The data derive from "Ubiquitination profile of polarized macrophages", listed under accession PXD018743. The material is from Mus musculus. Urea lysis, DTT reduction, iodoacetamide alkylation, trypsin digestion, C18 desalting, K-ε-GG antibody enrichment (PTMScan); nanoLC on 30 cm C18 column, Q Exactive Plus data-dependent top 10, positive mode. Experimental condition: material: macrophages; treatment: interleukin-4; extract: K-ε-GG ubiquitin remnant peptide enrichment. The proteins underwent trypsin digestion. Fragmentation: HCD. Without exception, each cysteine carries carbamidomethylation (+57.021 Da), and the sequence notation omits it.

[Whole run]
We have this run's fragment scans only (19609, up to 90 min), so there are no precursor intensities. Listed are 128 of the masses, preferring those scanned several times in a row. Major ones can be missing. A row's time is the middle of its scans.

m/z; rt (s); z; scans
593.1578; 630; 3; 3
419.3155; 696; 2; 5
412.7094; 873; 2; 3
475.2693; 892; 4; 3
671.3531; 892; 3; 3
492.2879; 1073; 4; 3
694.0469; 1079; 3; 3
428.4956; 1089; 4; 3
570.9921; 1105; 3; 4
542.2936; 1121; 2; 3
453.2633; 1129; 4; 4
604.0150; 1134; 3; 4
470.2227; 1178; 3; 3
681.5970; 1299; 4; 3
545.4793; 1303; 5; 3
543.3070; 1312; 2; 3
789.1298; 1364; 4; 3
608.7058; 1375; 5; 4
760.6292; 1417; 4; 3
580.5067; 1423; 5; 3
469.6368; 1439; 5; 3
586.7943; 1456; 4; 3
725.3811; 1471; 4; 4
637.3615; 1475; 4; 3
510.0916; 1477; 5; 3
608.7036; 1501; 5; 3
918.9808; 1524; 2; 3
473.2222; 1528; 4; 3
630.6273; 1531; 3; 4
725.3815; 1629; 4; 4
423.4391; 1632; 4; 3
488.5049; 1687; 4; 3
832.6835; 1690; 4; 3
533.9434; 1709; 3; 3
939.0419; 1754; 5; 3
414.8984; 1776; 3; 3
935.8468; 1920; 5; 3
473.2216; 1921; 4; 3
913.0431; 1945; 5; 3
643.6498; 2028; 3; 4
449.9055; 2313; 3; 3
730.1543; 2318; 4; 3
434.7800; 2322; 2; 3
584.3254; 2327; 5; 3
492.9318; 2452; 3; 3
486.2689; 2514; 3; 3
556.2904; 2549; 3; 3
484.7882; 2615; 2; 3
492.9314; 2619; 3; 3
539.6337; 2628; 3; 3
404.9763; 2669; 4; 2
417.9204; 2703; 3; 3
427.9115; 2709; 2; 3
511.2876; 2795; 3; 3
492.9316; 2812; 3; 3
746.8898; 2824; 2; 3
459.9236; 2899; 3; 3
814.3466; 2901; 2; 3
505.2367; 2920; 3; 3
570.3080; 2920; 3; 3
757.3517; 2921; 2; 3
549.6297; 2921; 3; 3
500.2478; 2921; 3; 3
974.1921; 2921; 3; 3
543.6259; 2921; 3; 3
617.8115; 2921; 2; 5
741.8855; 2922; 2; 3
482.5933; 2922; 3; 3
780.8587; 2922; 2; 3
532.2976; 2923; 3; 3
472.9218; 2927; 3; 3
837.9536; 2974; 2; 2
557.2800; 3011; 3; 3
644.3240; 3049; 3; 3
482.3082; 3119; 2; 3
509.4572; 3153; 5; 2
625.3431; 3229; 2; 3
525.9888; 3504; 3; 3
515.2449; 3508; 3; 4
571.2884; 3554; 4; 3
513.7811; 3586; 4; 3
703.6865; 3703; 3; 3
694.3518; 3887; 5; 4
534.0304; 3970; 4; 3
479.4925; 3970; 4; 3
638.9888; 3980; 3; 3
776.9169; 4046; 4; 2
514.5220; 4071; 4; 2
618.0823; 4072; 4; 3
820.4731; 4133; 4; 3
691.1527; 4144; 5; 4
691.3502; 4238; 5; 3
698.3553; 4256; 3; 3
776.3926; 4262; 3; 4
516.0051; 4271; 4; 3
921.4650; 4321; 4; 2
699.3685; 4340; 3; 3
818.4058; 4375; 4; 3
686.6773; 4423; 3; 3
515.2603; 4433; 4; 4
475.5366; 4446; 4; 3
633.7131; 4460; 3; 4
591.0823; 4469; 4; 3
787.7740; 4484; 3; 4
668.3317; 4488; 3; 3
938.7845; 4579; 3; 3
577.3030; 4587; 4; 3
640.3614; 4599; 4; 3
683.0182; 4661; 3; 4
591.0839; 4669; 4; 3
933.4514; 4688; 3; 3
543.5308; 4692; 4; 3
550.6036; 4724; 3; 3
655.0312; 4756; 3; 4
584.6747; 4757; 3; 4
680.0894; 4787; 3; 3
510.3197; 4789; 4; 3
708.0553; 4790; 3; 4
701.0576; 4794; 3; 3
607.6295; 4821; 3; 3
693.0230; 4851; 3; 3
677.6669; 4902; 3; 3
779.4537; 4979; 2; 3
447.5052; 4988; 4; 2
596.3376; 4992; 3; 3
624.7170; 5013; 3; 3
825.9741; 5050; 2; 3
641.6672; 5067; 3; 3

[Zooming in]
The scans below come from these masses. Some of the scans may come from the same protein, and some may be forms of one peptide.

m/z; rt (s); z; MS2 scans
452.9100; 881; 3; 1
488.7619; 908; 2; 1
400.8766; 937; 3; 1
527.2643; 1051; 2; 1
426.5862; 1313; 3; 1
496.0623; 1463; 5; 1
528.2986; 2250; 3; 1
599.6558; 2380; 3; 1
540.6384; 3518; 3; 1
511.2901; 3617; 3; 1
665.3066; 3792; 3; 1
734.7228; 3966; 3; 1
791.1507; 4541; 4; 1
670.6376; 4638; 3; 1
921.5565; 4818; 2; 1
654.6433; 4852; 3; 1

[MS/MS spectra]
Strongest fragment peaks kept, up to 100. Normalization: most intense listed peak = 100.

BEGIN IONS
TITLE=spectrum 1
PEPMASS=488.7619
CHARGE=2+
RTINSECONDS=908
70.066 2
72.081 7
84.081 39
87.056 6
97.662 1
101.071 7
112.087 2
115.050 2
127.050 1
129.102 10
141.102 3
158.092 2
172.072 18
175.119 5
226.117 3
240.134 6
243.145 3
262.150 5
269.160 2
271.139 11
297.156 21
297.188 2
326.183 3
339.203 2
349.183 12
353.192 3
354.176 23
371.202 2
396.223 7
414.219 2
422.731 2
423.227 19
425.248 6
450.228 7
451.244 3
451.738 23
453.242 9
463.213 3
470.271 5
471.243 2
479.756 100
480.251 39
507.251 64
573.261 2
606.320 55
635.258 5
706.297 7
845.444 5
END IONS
Candidate sequences:
  QK(+114.04)VGTSSR: 99%
From: E3 ubiquitin-protein ligase makorin-1 (Mkrn1, Q9QXP6)
Identified fragments: 72.081 [V immonium], 101.071 [a1], 112.087 [R-NH3 immonium], 158.092 [y1-NH3], 175.119 [y1], 262.150 [y2], 349.183 [y3], 353.192 [b2-H2O], 354.176 [b2-NH3], 371.202 [b2], 450.228 [y4], 453.242 [b3-NH3], 470.271 [b3], 479.756 [parent-H2O++], 480.251 [parent-NH3++], 507.251 [y5], 606.320 [y6]

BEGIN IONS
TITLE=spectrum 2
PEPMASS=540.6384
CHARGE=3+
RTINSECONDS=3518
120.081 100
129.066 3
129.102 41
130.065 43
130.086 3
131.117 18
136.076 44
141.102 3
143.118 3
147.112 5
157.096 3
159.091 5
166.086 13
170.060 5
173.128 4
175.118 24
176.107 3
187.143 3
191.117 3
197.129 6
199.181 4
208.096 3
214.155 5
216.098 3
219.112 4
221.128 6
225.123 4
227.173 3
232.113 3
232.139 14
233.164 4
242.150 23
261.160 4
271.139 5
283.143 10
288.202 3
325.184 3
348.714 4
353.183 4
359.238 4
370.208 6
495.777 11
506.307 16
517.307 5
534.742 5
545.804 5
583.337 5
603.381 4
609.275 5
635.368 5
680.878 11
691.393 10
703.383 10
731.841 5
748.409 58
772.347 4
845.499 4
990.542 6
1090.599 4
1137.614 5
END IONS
Candidate sequences:
  LQQLFK(+114.04)GGQFAIR: 99%
From: Mitochondrial import receptor subunit TOM7 homolog (Tomm7, Q9D173)
Identified fragments: 120.081 [F immonium], 175.118 [y1], 191.117 [internal FA-CO], 214.155 [a2], 219.112 [internal FA], 225.123 [b2-NH3], 233.164 [internal LF-CO], 242.150 [b2], 261.160 [internal LF], 288.202 [y2], 353.183 [b3-NH3], 359.238 [y3], 370.208 [b3], 495.777 [y8++], 506.307 [y4], 691.393 [y6], 748.409 [y7], 990.542 [y8], 1137.614 [y9]

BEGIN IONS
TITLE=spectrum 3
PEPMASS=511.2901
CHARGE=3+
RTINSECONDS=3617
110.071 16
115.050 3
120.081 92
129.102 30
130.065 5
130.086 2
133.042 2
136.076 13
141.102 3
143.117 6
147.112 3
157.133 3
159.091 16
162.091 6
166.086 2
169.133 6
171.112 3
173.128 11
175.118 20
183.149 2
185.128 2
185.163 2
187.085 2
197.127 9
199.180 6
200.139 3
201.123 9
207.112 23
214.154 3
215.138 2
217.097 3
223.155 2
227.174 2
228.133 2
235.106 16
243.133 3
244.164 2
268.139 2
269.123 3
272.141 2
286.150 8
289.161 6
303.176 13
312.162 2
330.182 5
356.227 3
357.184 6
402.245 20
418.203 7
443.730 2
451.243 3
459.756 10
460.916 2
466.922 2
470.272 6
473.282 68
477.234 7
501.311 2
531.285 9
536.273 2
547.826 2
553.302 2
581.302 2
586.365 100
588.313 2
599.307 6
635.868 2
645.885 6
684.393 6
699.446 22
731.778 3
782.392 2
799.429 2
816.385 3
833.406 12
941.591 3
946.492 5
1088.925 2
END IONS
Candidate sequences:
  FSLENK(+114.04)ILAVQR: 99%
From: Regulator of MON1-CCZ1 complex (Rmc1, Q8VC42)
Identified fragments: 120.081 [F immonium], 143.117 [internal AV-CO], 157.133 [internal LA-CO], 171.112 [internal AV], 173.128 [internal SL-CO], 175.118 [y1], 185.128 [internal LA], 199.180 [internal IL-CO], 200.139 [internal VQ-CO], 201.123 [internal SL], 207.112 [a2], 215.138 [internal LE-CO], 217.097 [b2-H2O], 227.174 [internal IL], 228.133 [internal VQ], 235.106 [b2], 243.133 [internal LE], 286.150 [y2-NH3], 303.176 [y2], 330.182 [b3-H2O], 356.227 [internal K(+114.04)I], 357.184 [internal NK(+114.04)], 402.245 [y3], 470.272 [internal NK(+114.04)I], 473.282 [y4], 477.234 [b4], 586.365 [y5], 699.446 [y6], 816.385 [b6-NH3], 833.406 [b6], 941.591 [y7], 946.492 [b7]

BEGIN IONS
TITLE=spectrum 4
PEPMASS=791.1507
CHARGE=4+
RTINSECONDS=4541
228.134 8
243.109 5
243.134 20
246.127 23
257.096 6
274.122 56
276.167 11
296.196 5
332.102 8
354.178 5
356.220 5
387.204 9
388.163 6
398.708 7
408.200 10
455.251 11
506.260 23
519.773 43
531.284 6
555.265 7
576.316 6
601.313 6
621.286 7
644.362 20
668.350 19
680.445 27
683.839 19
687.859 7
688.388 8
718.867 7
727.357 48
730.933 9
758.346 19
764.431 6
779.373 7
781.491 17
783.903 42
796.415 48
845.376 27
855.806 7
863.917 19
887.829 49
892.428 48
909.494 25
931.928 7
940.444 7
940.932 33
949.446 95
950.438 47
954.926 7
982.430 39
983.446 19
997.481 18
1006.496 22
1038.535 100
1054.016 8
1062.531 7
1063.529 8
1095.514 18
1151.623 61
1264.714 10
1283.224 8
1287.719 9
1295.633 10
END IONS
Candidate sequences:
  NGVHFLQLELINGCLSASLLHSHDTETR: 99%
From: Guanine nucleotide-exchange factor SEC12 (Preb, Q9WUQ2)
Identified fragments: 228.134 [internal IN], 243.134 [internal LE], 246.127 [internal CL-CO], 274.122 [internal CL], 276.167 [y2], 332.102 [internal NGC], 356.220 [internal LEL], 387.204 [y3-H2O], 398.708 [b7++], 408.200 [b4], 455.251 [b8++], 506.260 [y4], 519.773 [b9++], 555.265 [b5], 576.316 [b10++], 621.286 [y5], 668.350 [b6], 683.839 [y12++], 727.357 [y13++], 758.346 [y6], 779.373 [b7-NH3], 783.903 [y14++], 796.415 [b7], 845.376 [y7], 863.917 [y15++], 892.428 [y16++], 909.494 [b8], 940.444 [y17-H2O++], 940.932 [y17-NH3++], 949.446 [y17++], 982.430 [y8], 997.481 [y18-NH3++], 1038.535 [b9], 1054.016 [y19-NH3++], 1062.531 [y19++], 1095.514 [y9], 1151.623 [b10], 1264.714 [b11], 1295.633 [y11]

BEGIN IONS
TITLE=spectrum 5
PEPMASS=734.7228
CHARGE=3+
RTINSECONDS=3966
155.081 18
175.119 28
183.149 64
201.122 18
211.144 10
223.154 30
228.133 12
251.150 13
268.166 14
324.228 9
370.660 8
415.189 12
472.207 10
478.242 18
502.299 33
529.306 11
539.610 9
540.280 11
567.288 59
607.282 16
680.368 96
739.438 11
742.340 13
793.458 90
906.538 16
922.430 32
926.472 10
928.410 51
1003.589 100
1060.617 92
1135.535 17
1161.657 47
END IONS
Candidate sequences:
  DGK(+114.04)NNVADITGPIILQTYR: 99%
From: Neutrophil cytosol factor 1 (Ncf1, Q09014)
Identified fragments: 155.081 [internal GP], 175.119 [y1], 183.149 [internal PI-CO], 211.144 [internal PI], 268.166 [internal GPI], 324.228 [internal PII], 415.189 [b3], 502.299 [y8++], 567.288 [y4], 680.368 [y5], 742.340 [b6], 793.458 [y6], 906.538 [y7], 928.410 [b8], 1003.589 [y8], 1060.617 [y9], 1161.657 [y10]

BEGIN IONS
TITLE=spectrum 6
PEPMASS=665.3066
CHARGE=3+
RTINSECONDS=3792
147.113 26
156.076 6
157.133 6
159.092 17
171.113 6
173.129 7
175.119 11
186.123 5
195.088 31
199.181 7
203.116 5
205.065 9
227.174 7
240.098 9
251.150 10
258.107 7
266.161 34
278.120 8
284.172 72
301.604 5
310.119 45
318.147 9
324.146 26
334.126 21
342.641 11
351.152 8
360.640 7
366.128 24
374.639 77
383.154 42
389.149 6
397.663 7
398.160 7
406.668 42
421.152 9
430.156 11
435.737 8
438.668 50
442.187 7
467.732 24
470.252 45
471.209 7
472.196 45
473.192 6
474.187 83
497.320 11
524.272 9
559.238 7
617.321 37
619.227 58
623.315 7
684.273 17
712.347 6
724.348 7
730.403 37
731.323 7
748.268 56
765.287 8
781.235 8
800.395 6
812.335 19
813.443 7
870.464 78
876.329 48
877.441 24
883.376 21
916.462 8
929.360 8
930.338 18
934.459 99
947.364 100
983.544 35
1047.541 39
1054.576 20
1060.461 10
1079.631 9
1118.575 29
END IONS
Candidate sequences:
  HGYNM(+15.99)EQALGM(+15.99)LFWHK: 99%
From: REST corepressor 1 (Rcor1, Q8CFE3)
Identified fragments: 147.113 [y1], 159.092 [W immonium], 171.113 [internal LG], 195.088 [b2], 205.065 [internal GM(+15.99)], 240.098 [internal EQ-H2O], 258.107 [internal EQ], 266.161 [y2-H2O], 284.172 [y2], 301.604 [b5-NH3++], 310.119 [b5++], 318.147 [internal LGM(+15.99)], 324.146 [internal WH], 366.128 [b6-NH3++], 374.639 [b6++], 430.156 [b7-NH3++], 435.737 [y7-CH4SO++], 438.668 [b7++], 467.732 [y7++], 470.252 [y3], 472.196 [b4], 474.187 [b8++], 524.272 [y8++], 559.238 [b10++], 617.321 [y4], 619.227 [b5], 684.273 [b6-CH4SO], 730.403 [y5], 748.268 [b6], 812.335 [b7-CH4SO], 813.443 [y6-CH4SO], 870.464 [y7-CH4SO], 876.329 [b7], 877.441 [y6], 929.360 [b8-H2O], 930.338 [b8-NH3], 934.459 [y7], 947.364 [b8], 983.544 [y8-CH4SO], 1047.541 [y8], 1054.576 [y9-CH4SO], 1060.461 [b9], 1118.575 [y9]

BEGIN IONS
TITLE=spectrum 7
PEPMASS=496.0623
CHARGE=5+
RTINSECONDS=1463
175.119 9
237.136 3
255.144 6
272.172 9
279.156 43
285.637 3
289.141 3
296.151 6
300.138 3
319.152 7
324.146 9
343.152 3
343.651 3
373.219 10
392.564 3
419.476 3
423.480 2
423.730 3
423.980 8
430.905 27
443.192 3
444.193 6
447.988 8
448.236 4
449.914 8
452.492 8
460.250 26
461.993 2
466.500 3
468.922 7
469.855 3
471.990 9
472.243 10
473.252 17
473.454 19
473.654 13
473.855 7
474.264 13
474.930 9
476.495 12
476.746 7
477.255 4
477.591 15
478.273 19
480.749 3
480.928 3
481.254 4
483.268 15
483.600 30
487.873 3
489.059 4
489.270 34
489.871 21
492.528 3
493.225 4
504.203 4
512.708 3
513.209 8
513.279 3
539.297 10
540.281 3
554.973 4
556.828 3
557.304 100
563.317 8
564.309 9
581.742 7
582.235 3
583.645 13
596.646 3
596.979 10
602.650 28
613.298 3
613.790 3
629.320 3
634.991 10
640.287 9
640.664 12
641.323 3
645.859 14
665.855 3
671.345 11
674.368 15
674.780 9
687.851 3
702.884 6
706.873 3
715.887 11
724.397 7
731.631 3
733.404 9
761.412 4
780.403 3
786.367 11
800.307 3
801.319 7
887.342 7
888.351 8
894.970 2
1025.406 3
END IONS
Candidate sequences:
  RRPGRPGPLSTDGTK(+114.04)DNPSTPR: 99%
From: Neutrophil cytosol factor 1 (Ncf1, Q09014)
Identified fragments: 175.119 [y1], 255.144 [y2-NH3], 272.172 [y2], 279.156 [y5++], 373.219 [y3], 392.564 [b11+++], 430.905 [b12+++], 449.914 [b13+++], 460.250 [y4], 483.600 [b14+++], 539.297 [y5-H2O], 540.281 [y5-NH3], 557.304 [y5], 564.309 [b15+++], 602.650 [b16+++], 640.664 [b17+++], 645.859 [b12++], 665.855 [b13-NH3++], 671.345 [y6], 674.368 [b13++], 715.887 [b14-H2O++], 786.367 [y7]

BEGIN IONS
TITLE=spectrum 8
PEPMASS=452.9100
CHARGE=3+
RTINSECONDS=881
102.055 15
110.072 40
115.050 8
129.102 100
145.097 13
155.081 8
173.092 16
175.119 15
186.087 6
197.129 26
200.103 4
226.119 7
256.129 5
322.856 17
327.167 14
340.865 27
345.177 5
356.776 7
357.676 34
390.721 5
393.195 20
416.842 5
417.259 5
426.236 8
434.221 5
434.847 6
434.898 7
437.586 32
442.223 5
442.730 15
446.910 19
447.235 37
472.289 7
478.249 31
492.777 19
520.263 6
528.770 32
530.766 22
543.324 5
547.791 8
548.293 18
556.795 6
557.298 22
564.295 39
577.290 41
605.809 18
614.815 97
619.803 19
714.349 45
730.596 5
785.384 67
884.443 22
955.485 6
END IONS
Candidate sequences:
  KTATAVAHCK(+114.04)R: 99%
From: Small ribosomal subunit protein uS9 (Rps16, P14131)
Identified fragments: 110.072 [H immonium], 145.097 [internal TA-CO], 155.081 [internal TA-H2O], 173.092 [internal TA], 175.119 [y1], 345.177 [internal TATA], 357.676 [y4++], 390.721 [b8++], 393.195 [y5++], 417.259 [y2], 434.221 [y6-NH3++], 442.730 [y6++], 446.910 [parent-H2O+++], 447.235 [parent-NH3+++], 478.249 [y7++], 520.263 [y8-NH3++], 528.770 [y8++], 564.295 [y9++], 577.290 [y3], 605.809 [y10-H2O++], 614.815 [y10++], 714.349 [y4], 785.384 [y5], 884.443 [y6], 955.485 [y7]

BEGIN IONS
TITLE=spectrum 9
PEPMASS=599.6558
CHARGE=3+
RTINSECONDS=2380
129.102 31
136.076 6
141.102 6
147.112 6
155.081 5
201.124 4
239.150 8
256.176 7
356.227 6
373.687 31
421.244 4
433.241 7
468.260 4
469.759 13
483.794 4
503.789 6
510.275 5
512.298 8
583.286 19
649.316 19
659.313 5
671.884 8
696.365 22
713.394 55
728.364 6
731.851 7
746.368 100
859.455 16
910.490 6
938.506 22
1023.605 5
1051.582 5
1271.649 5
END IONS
Candidate sequences:
  VRPDDLK(+114.04)LPTDSQAK: 99%
From: Neutrophil cytosol factor 1 (Ncf1, Q09014)
Identified fragments: 129.102 [y1-H2O], 147.112 [y1], 201.124 [y2-NH3], 239.150 [b2-NH3], 256.176 [b2], 356.227 [internal LK(+114.04)], 373.687 [y7++], 433.241 [y4], 468.260 [b4], 469.759 [b7++], 583.286 [b5], 649.316 [y6], 696.365 [b6], 728.364 [y7-H2O], 746.368 [y7], 859.455 [y8], 938.506 [b7], 1051.582 [b8]

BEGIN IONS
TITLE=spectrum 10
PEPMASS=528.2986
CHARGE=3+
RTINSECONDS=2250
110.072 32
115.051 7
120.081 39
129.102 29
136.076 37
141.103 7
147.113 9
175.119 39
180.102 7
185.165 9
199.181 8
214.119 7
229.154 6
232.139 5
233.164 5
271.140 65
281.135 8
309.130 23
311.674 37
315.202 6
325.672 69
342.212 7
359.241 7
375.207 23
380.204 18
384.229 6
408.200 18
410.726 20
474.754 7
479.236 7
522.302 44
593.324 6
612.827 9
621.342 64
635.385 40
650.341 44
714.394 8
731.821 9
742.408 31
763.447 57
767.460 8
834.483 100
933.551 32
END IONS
Candidate sequences:
  VK(+114.04)GGGHVAQIYAIR: 99%
From: Small ribosomal subunit protein uS9 (Rps16, P14131)
Identified fragments: 110.072 [H immonium], 115.051 [internal GG], 136.076 [Y immonium], 175.119 [y1], 309.130 [internal GGGH], 325.672 [b6++], 342.212 [b2], 359.241 [y3], 375.207 [b7++], 410.726 [b8++], 474.754 [b9++], 522.302 [y4], 612.827 [b11++], 621.342 [y12++], 635.385 [y5], 650.341 [b6], 742.408 [y13++], 763.447 [y6], 834.483 [y7], 933.551 [y8]

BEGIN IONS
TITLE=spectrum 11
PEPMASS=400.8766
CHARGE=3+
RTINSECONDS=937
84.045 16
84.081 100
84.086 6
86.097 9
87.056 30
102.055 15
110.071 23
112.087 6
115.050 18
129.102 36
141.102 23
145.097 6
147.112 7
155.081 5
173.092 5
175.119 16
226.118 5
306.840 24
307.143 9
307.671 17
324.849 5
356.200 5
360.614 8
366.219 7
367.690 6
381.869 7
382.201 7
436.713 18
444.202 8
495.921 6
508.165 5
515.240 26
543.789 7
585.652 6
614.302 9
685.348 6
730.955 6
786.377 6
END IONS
Candidate sequences:
  K(+114.04)TATAVAHCK: 99%
From: Small ribosomal subunit protein uS9 (Rps16, P14131)
Identified fragments: 84.081 [K-NH3 immonium], 110.071 [H immonium], 129.102 [y1-H2O], 147.112 [y1], 307.143 [y2], 444.202 [y3], 515.240 [y4], 614.302 [y5], 685.348 [y6]

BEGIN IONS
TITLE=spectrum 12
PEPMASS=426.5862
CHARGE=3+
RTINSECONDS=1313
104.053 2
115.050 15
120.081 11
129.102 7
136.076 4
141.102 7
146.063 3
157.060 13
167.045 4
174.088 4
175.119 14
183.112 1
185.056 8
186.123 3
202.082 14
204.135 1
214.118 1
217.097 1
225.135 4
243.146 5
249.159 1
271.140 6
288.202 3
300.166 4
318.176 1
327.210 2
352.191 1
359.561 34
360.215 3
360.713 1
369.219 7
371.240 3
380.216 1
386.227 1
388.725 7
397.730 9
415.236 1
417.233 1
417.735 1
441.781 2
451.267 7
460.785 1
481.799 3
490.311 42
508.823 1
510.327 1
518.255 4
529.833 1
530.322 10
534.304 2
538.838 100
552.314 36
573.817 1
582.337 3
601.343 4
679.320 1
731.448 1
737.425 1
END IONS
Candidate sequences:
  SNPPLK(+114.04)RPVR: 99%
From: Regulator of MON1-CCZ1 complex (Rmc1, Q8VC42)
Identified fragments: 174.088 [a2], 175.119 [y1], 185.056 [b2-NH3], 186.123 [y3++], 202.082 [b2], 271.140 [a3], 327.210 [y7+++], 359.561 [y8+++], 371.240 [y3], 441.781 [y6++], 481.799 [y7-NH3++], 490.311 [y7++], 530.322 [y8-NH3++], 538.838 [y8++], 552.314 [b9++]

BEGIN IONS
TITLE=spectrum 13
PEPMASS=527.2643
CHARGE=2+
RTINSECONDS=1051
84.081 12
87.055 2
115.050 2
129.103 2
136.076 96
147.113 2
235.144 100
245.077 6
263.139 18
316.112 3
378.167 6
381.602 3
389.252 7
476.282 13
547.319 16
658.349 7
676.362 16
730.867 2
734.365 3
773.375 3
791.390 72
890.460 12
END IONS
Candidate sequences:
  YVDEASK(+114.04)K: 99%
From: Small ribosomal subunit protein uS9 (Rps16, P14131)
Identified fragments: 84.081 [K-NH3 immonium], 129.103 [y1-H2O], 136.076 [Y immonium], 147.113 [y1], 235.144 [a2], 245.077 [internal DE], 263.139 [b2], 316.112 [internal DEA], 378.167 [b3], 389.252 [y2], 476.282 [y3], 547.319 [y4], 658.349 [y5-H2O], 676.362 [y5], 773.375 [y6-H2O], 791.390 [y6], 890.460 [y7]

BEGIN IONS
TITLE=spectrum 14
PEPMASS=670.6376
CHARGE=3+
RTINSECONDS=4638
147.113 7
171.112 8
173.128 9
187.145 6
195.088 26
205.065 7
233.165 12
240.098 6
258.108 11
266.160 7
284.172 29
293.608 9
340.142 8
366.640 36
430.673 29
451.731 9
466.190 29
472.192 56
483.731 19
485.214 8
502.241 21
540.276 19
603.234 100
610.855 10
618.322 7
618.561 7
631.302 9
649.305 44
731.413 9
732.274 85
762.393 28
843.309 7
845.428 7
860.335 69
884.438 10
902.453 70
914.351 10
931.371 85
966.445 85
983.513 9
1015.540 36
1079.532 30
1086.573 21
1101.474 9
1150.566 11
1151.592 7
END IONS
Against scan 6, this peptide measures about 15.99 Da heavier. Recurring here: that scan's b2, b4, y1 and y2.
Candidate sequences:
  HGYNMEQALGM(+15.99)LFW(+31.99)HK: 90%
From: REST corepressor 1 (Rcor1, Q8CFE3)
Identified fragments: 147.113 [y1], 171.112 [internal LG], 195.088 [b2], 205.065 [internal GM(+15.99)], 240.098 [internal EQ-H2O], 258.108 [internal EQ], 266.160 [y2-H2O], 284.172 [y2], 293.608 [b5-NH3++], 340.142 [b3-H2O], 366.640 [b6++], 430.673 [b7++], 451.731 [y7-CH4SO++], 466.190 [b8++], 472.192 [b4], 483.731 [y7++], 485.214 [y3-NH3], 502.241 [y3], 540.276 [y8++], 603.234 [b5], 631.302 [y10-NH3++], 649.305 [y4], 732.274 [b6], 762.393 [y5], 843.309 [b7-NH3], 845.428 [y6-CH4SO], 860.335 [b7], 902.453 [y7-CH4SO], 914.351 [b8-NH3], 931.371 [b8], 966.445 [y7], 1015.540 [y8-CH4SO], 1079.532 [y8], 1086.573 [y9-CH4SO], 1101.474 [b10], 1150.566 [y9]

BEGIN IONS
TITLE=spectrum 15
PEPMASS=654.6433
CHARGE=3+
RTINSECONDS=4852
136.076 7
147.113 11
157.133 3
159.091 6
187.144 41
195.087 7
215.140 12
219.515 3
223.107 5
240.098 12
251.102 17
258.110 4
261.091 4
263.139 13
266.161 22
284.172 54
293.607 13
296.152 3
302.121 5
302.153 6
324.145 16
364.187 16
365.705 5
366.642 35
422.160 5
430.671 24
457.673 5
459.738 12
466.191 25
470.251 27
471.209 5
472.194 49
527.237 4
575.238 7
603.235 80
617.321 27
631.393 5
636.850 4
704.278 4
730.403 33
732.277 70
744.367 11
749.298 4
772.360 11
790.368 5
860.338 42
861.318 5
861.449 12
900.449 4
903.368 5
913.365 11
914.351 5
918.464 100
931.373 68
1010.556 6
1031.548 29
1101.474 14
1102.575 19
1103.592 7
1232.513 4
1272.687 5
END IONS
Against scan 6, the neutral mass is about 31.99 Da lighter. The peaks in common include that scan's b2, b4, y1, y2, y3, y4 and y5.
Candidate sequences:
  HGYNMEQALGMLFWHK: 99%
From: REST corepressor 1 (Rcor1, Q8CFE3)
Identified fragments: 136.076 [Y immonium], 147.113 [y1], 159.091 [W immonium], 195.087 [b2], 240.098 [internal EQ-H2O], 258.110 [internal EQ], 261.091 [internal ME], 266.161 [y2-H2O], 284.172 [y2], 293.607 [b5-NH3++], 296.152 [internal WH-CO], 302.121 [b5++], 302.153 [internal LGM], 324.145 [internal WH], 365.705 [y5++], 366.642 [b6++], 422.160 [b7-NH3++], 430.671 [b7++], 457.673 [b8-NH3++], 459.738 [y7++], 466.191 [b8++], 470.251 [y3], 472.194 [b4], 575.238 [a5], 603.235 [b5], 617.321 [y4], 704.278 [a6], 730.403 [y5], 732.277 [b6], 860.338 [b7], 861.449 [y6], 913.365 [b8-H2O], 914.351 [b8-NH3], 918.464 [y7], 931.373 [b8], 1031.548 [y8], 1101.474 [b10], 1232.513 [b11]

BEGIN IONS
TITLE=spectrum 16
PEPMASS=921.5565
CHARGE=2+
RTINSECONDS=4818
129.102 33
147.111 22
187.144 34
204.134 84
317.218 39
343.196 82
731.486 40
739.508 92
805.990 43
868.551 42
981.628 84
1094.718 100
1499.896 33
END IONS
Candidate sequences:
  TLQYK(+114.04)LLEPVLLLGK: 99%
From: Small ribosomal subunit protein uS9 (Rps16, P14131)
Identified fragments: 129.102 [y1-H2O], 147.111 [y1], 187.144 [a2], 204.134 [y2], 317.218 [y3], 343.196 [b3], 739.508 [y7], 805.990 [y13-NH3++], 868.551 [y8], 981.628 [y9], 1094.718 [y10], 1499.896 [y12]

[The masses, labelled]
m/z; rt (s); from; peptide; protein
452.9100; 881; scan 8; KTATAVAHCK(+114.04)R; Rps16
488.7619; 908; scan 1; QK(+114.04)VGTSSR; Mkrn1
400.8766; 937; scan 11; K(+114.04)TATAVAHCK; Rps16
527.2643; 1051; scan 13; YVDEASK(+114.04)K; Rps16
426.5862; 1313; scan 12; SNPPLK(+114.04)RPVR; Rmc1
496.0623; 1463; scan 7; RRPGRPGPLSTDGTK(+114.04)DNPSTPR; Ncf1
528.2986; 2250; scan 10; VK(+114.04)GGGHVAQIYAIR; Rps16
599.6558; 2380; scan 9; VRPDDLK(+114.04)LPTDSQAK; Ncf1
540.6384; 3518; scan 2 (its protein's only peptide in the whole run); LQQLFK(+114.04)GGQFAIR; Tomm7 (rests on one peptide)
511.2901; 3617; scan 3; FSLENK(+114.04)ILAVQR; Rmc1
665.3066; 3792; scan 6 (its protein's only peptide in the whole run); HGYNM(+15.99)EQALGM(+15.99)LFWHK; Rcor1 (rests on one peptide)
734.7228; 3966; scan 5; DGK(+114.04)NNVADITGPIILQTYR; Ncf1
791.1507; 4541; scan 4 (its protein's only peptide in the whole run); NGVHFLQLELINGCLSASLLHSHDTETR; Preb (rests on one peptide)
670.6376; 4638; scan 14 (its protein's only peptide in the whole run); HGYNMEQALGM(+15.99)LFW(+31.99)HK; Rcor1 (rests on one peptide)
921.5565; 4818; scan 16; TLQYK(+114.04)LLEPVLLLGK; Rps16
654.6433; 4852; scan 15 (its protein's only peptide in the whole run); HGYNMEQALGMLFWHK; Rcor1 (rests on one peptide)

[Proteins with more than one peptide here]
- Scans 3 and 12: 2 peptides of Regulator of MON1-CCZ1 complex (Rmc1, Q8VC42). These scans cover residues 72-83 and 441-450 of its 657 residues.
- Scans 5, 7 and 9: 3 peptides of Neutrophil cytosol factor 1 (Ncf1, Q09014). These scans cover residues 120-134, 144-162 and 337-358 of its 390 residues.
- Scans 8, 10, 11, 13 and 16: 5 peptides of Small ribosomal subunit protein uS9 (Rps16, P14131). These scans cover residues 17-27, 46-60, 72-85 and 99-106 of its 146 residues.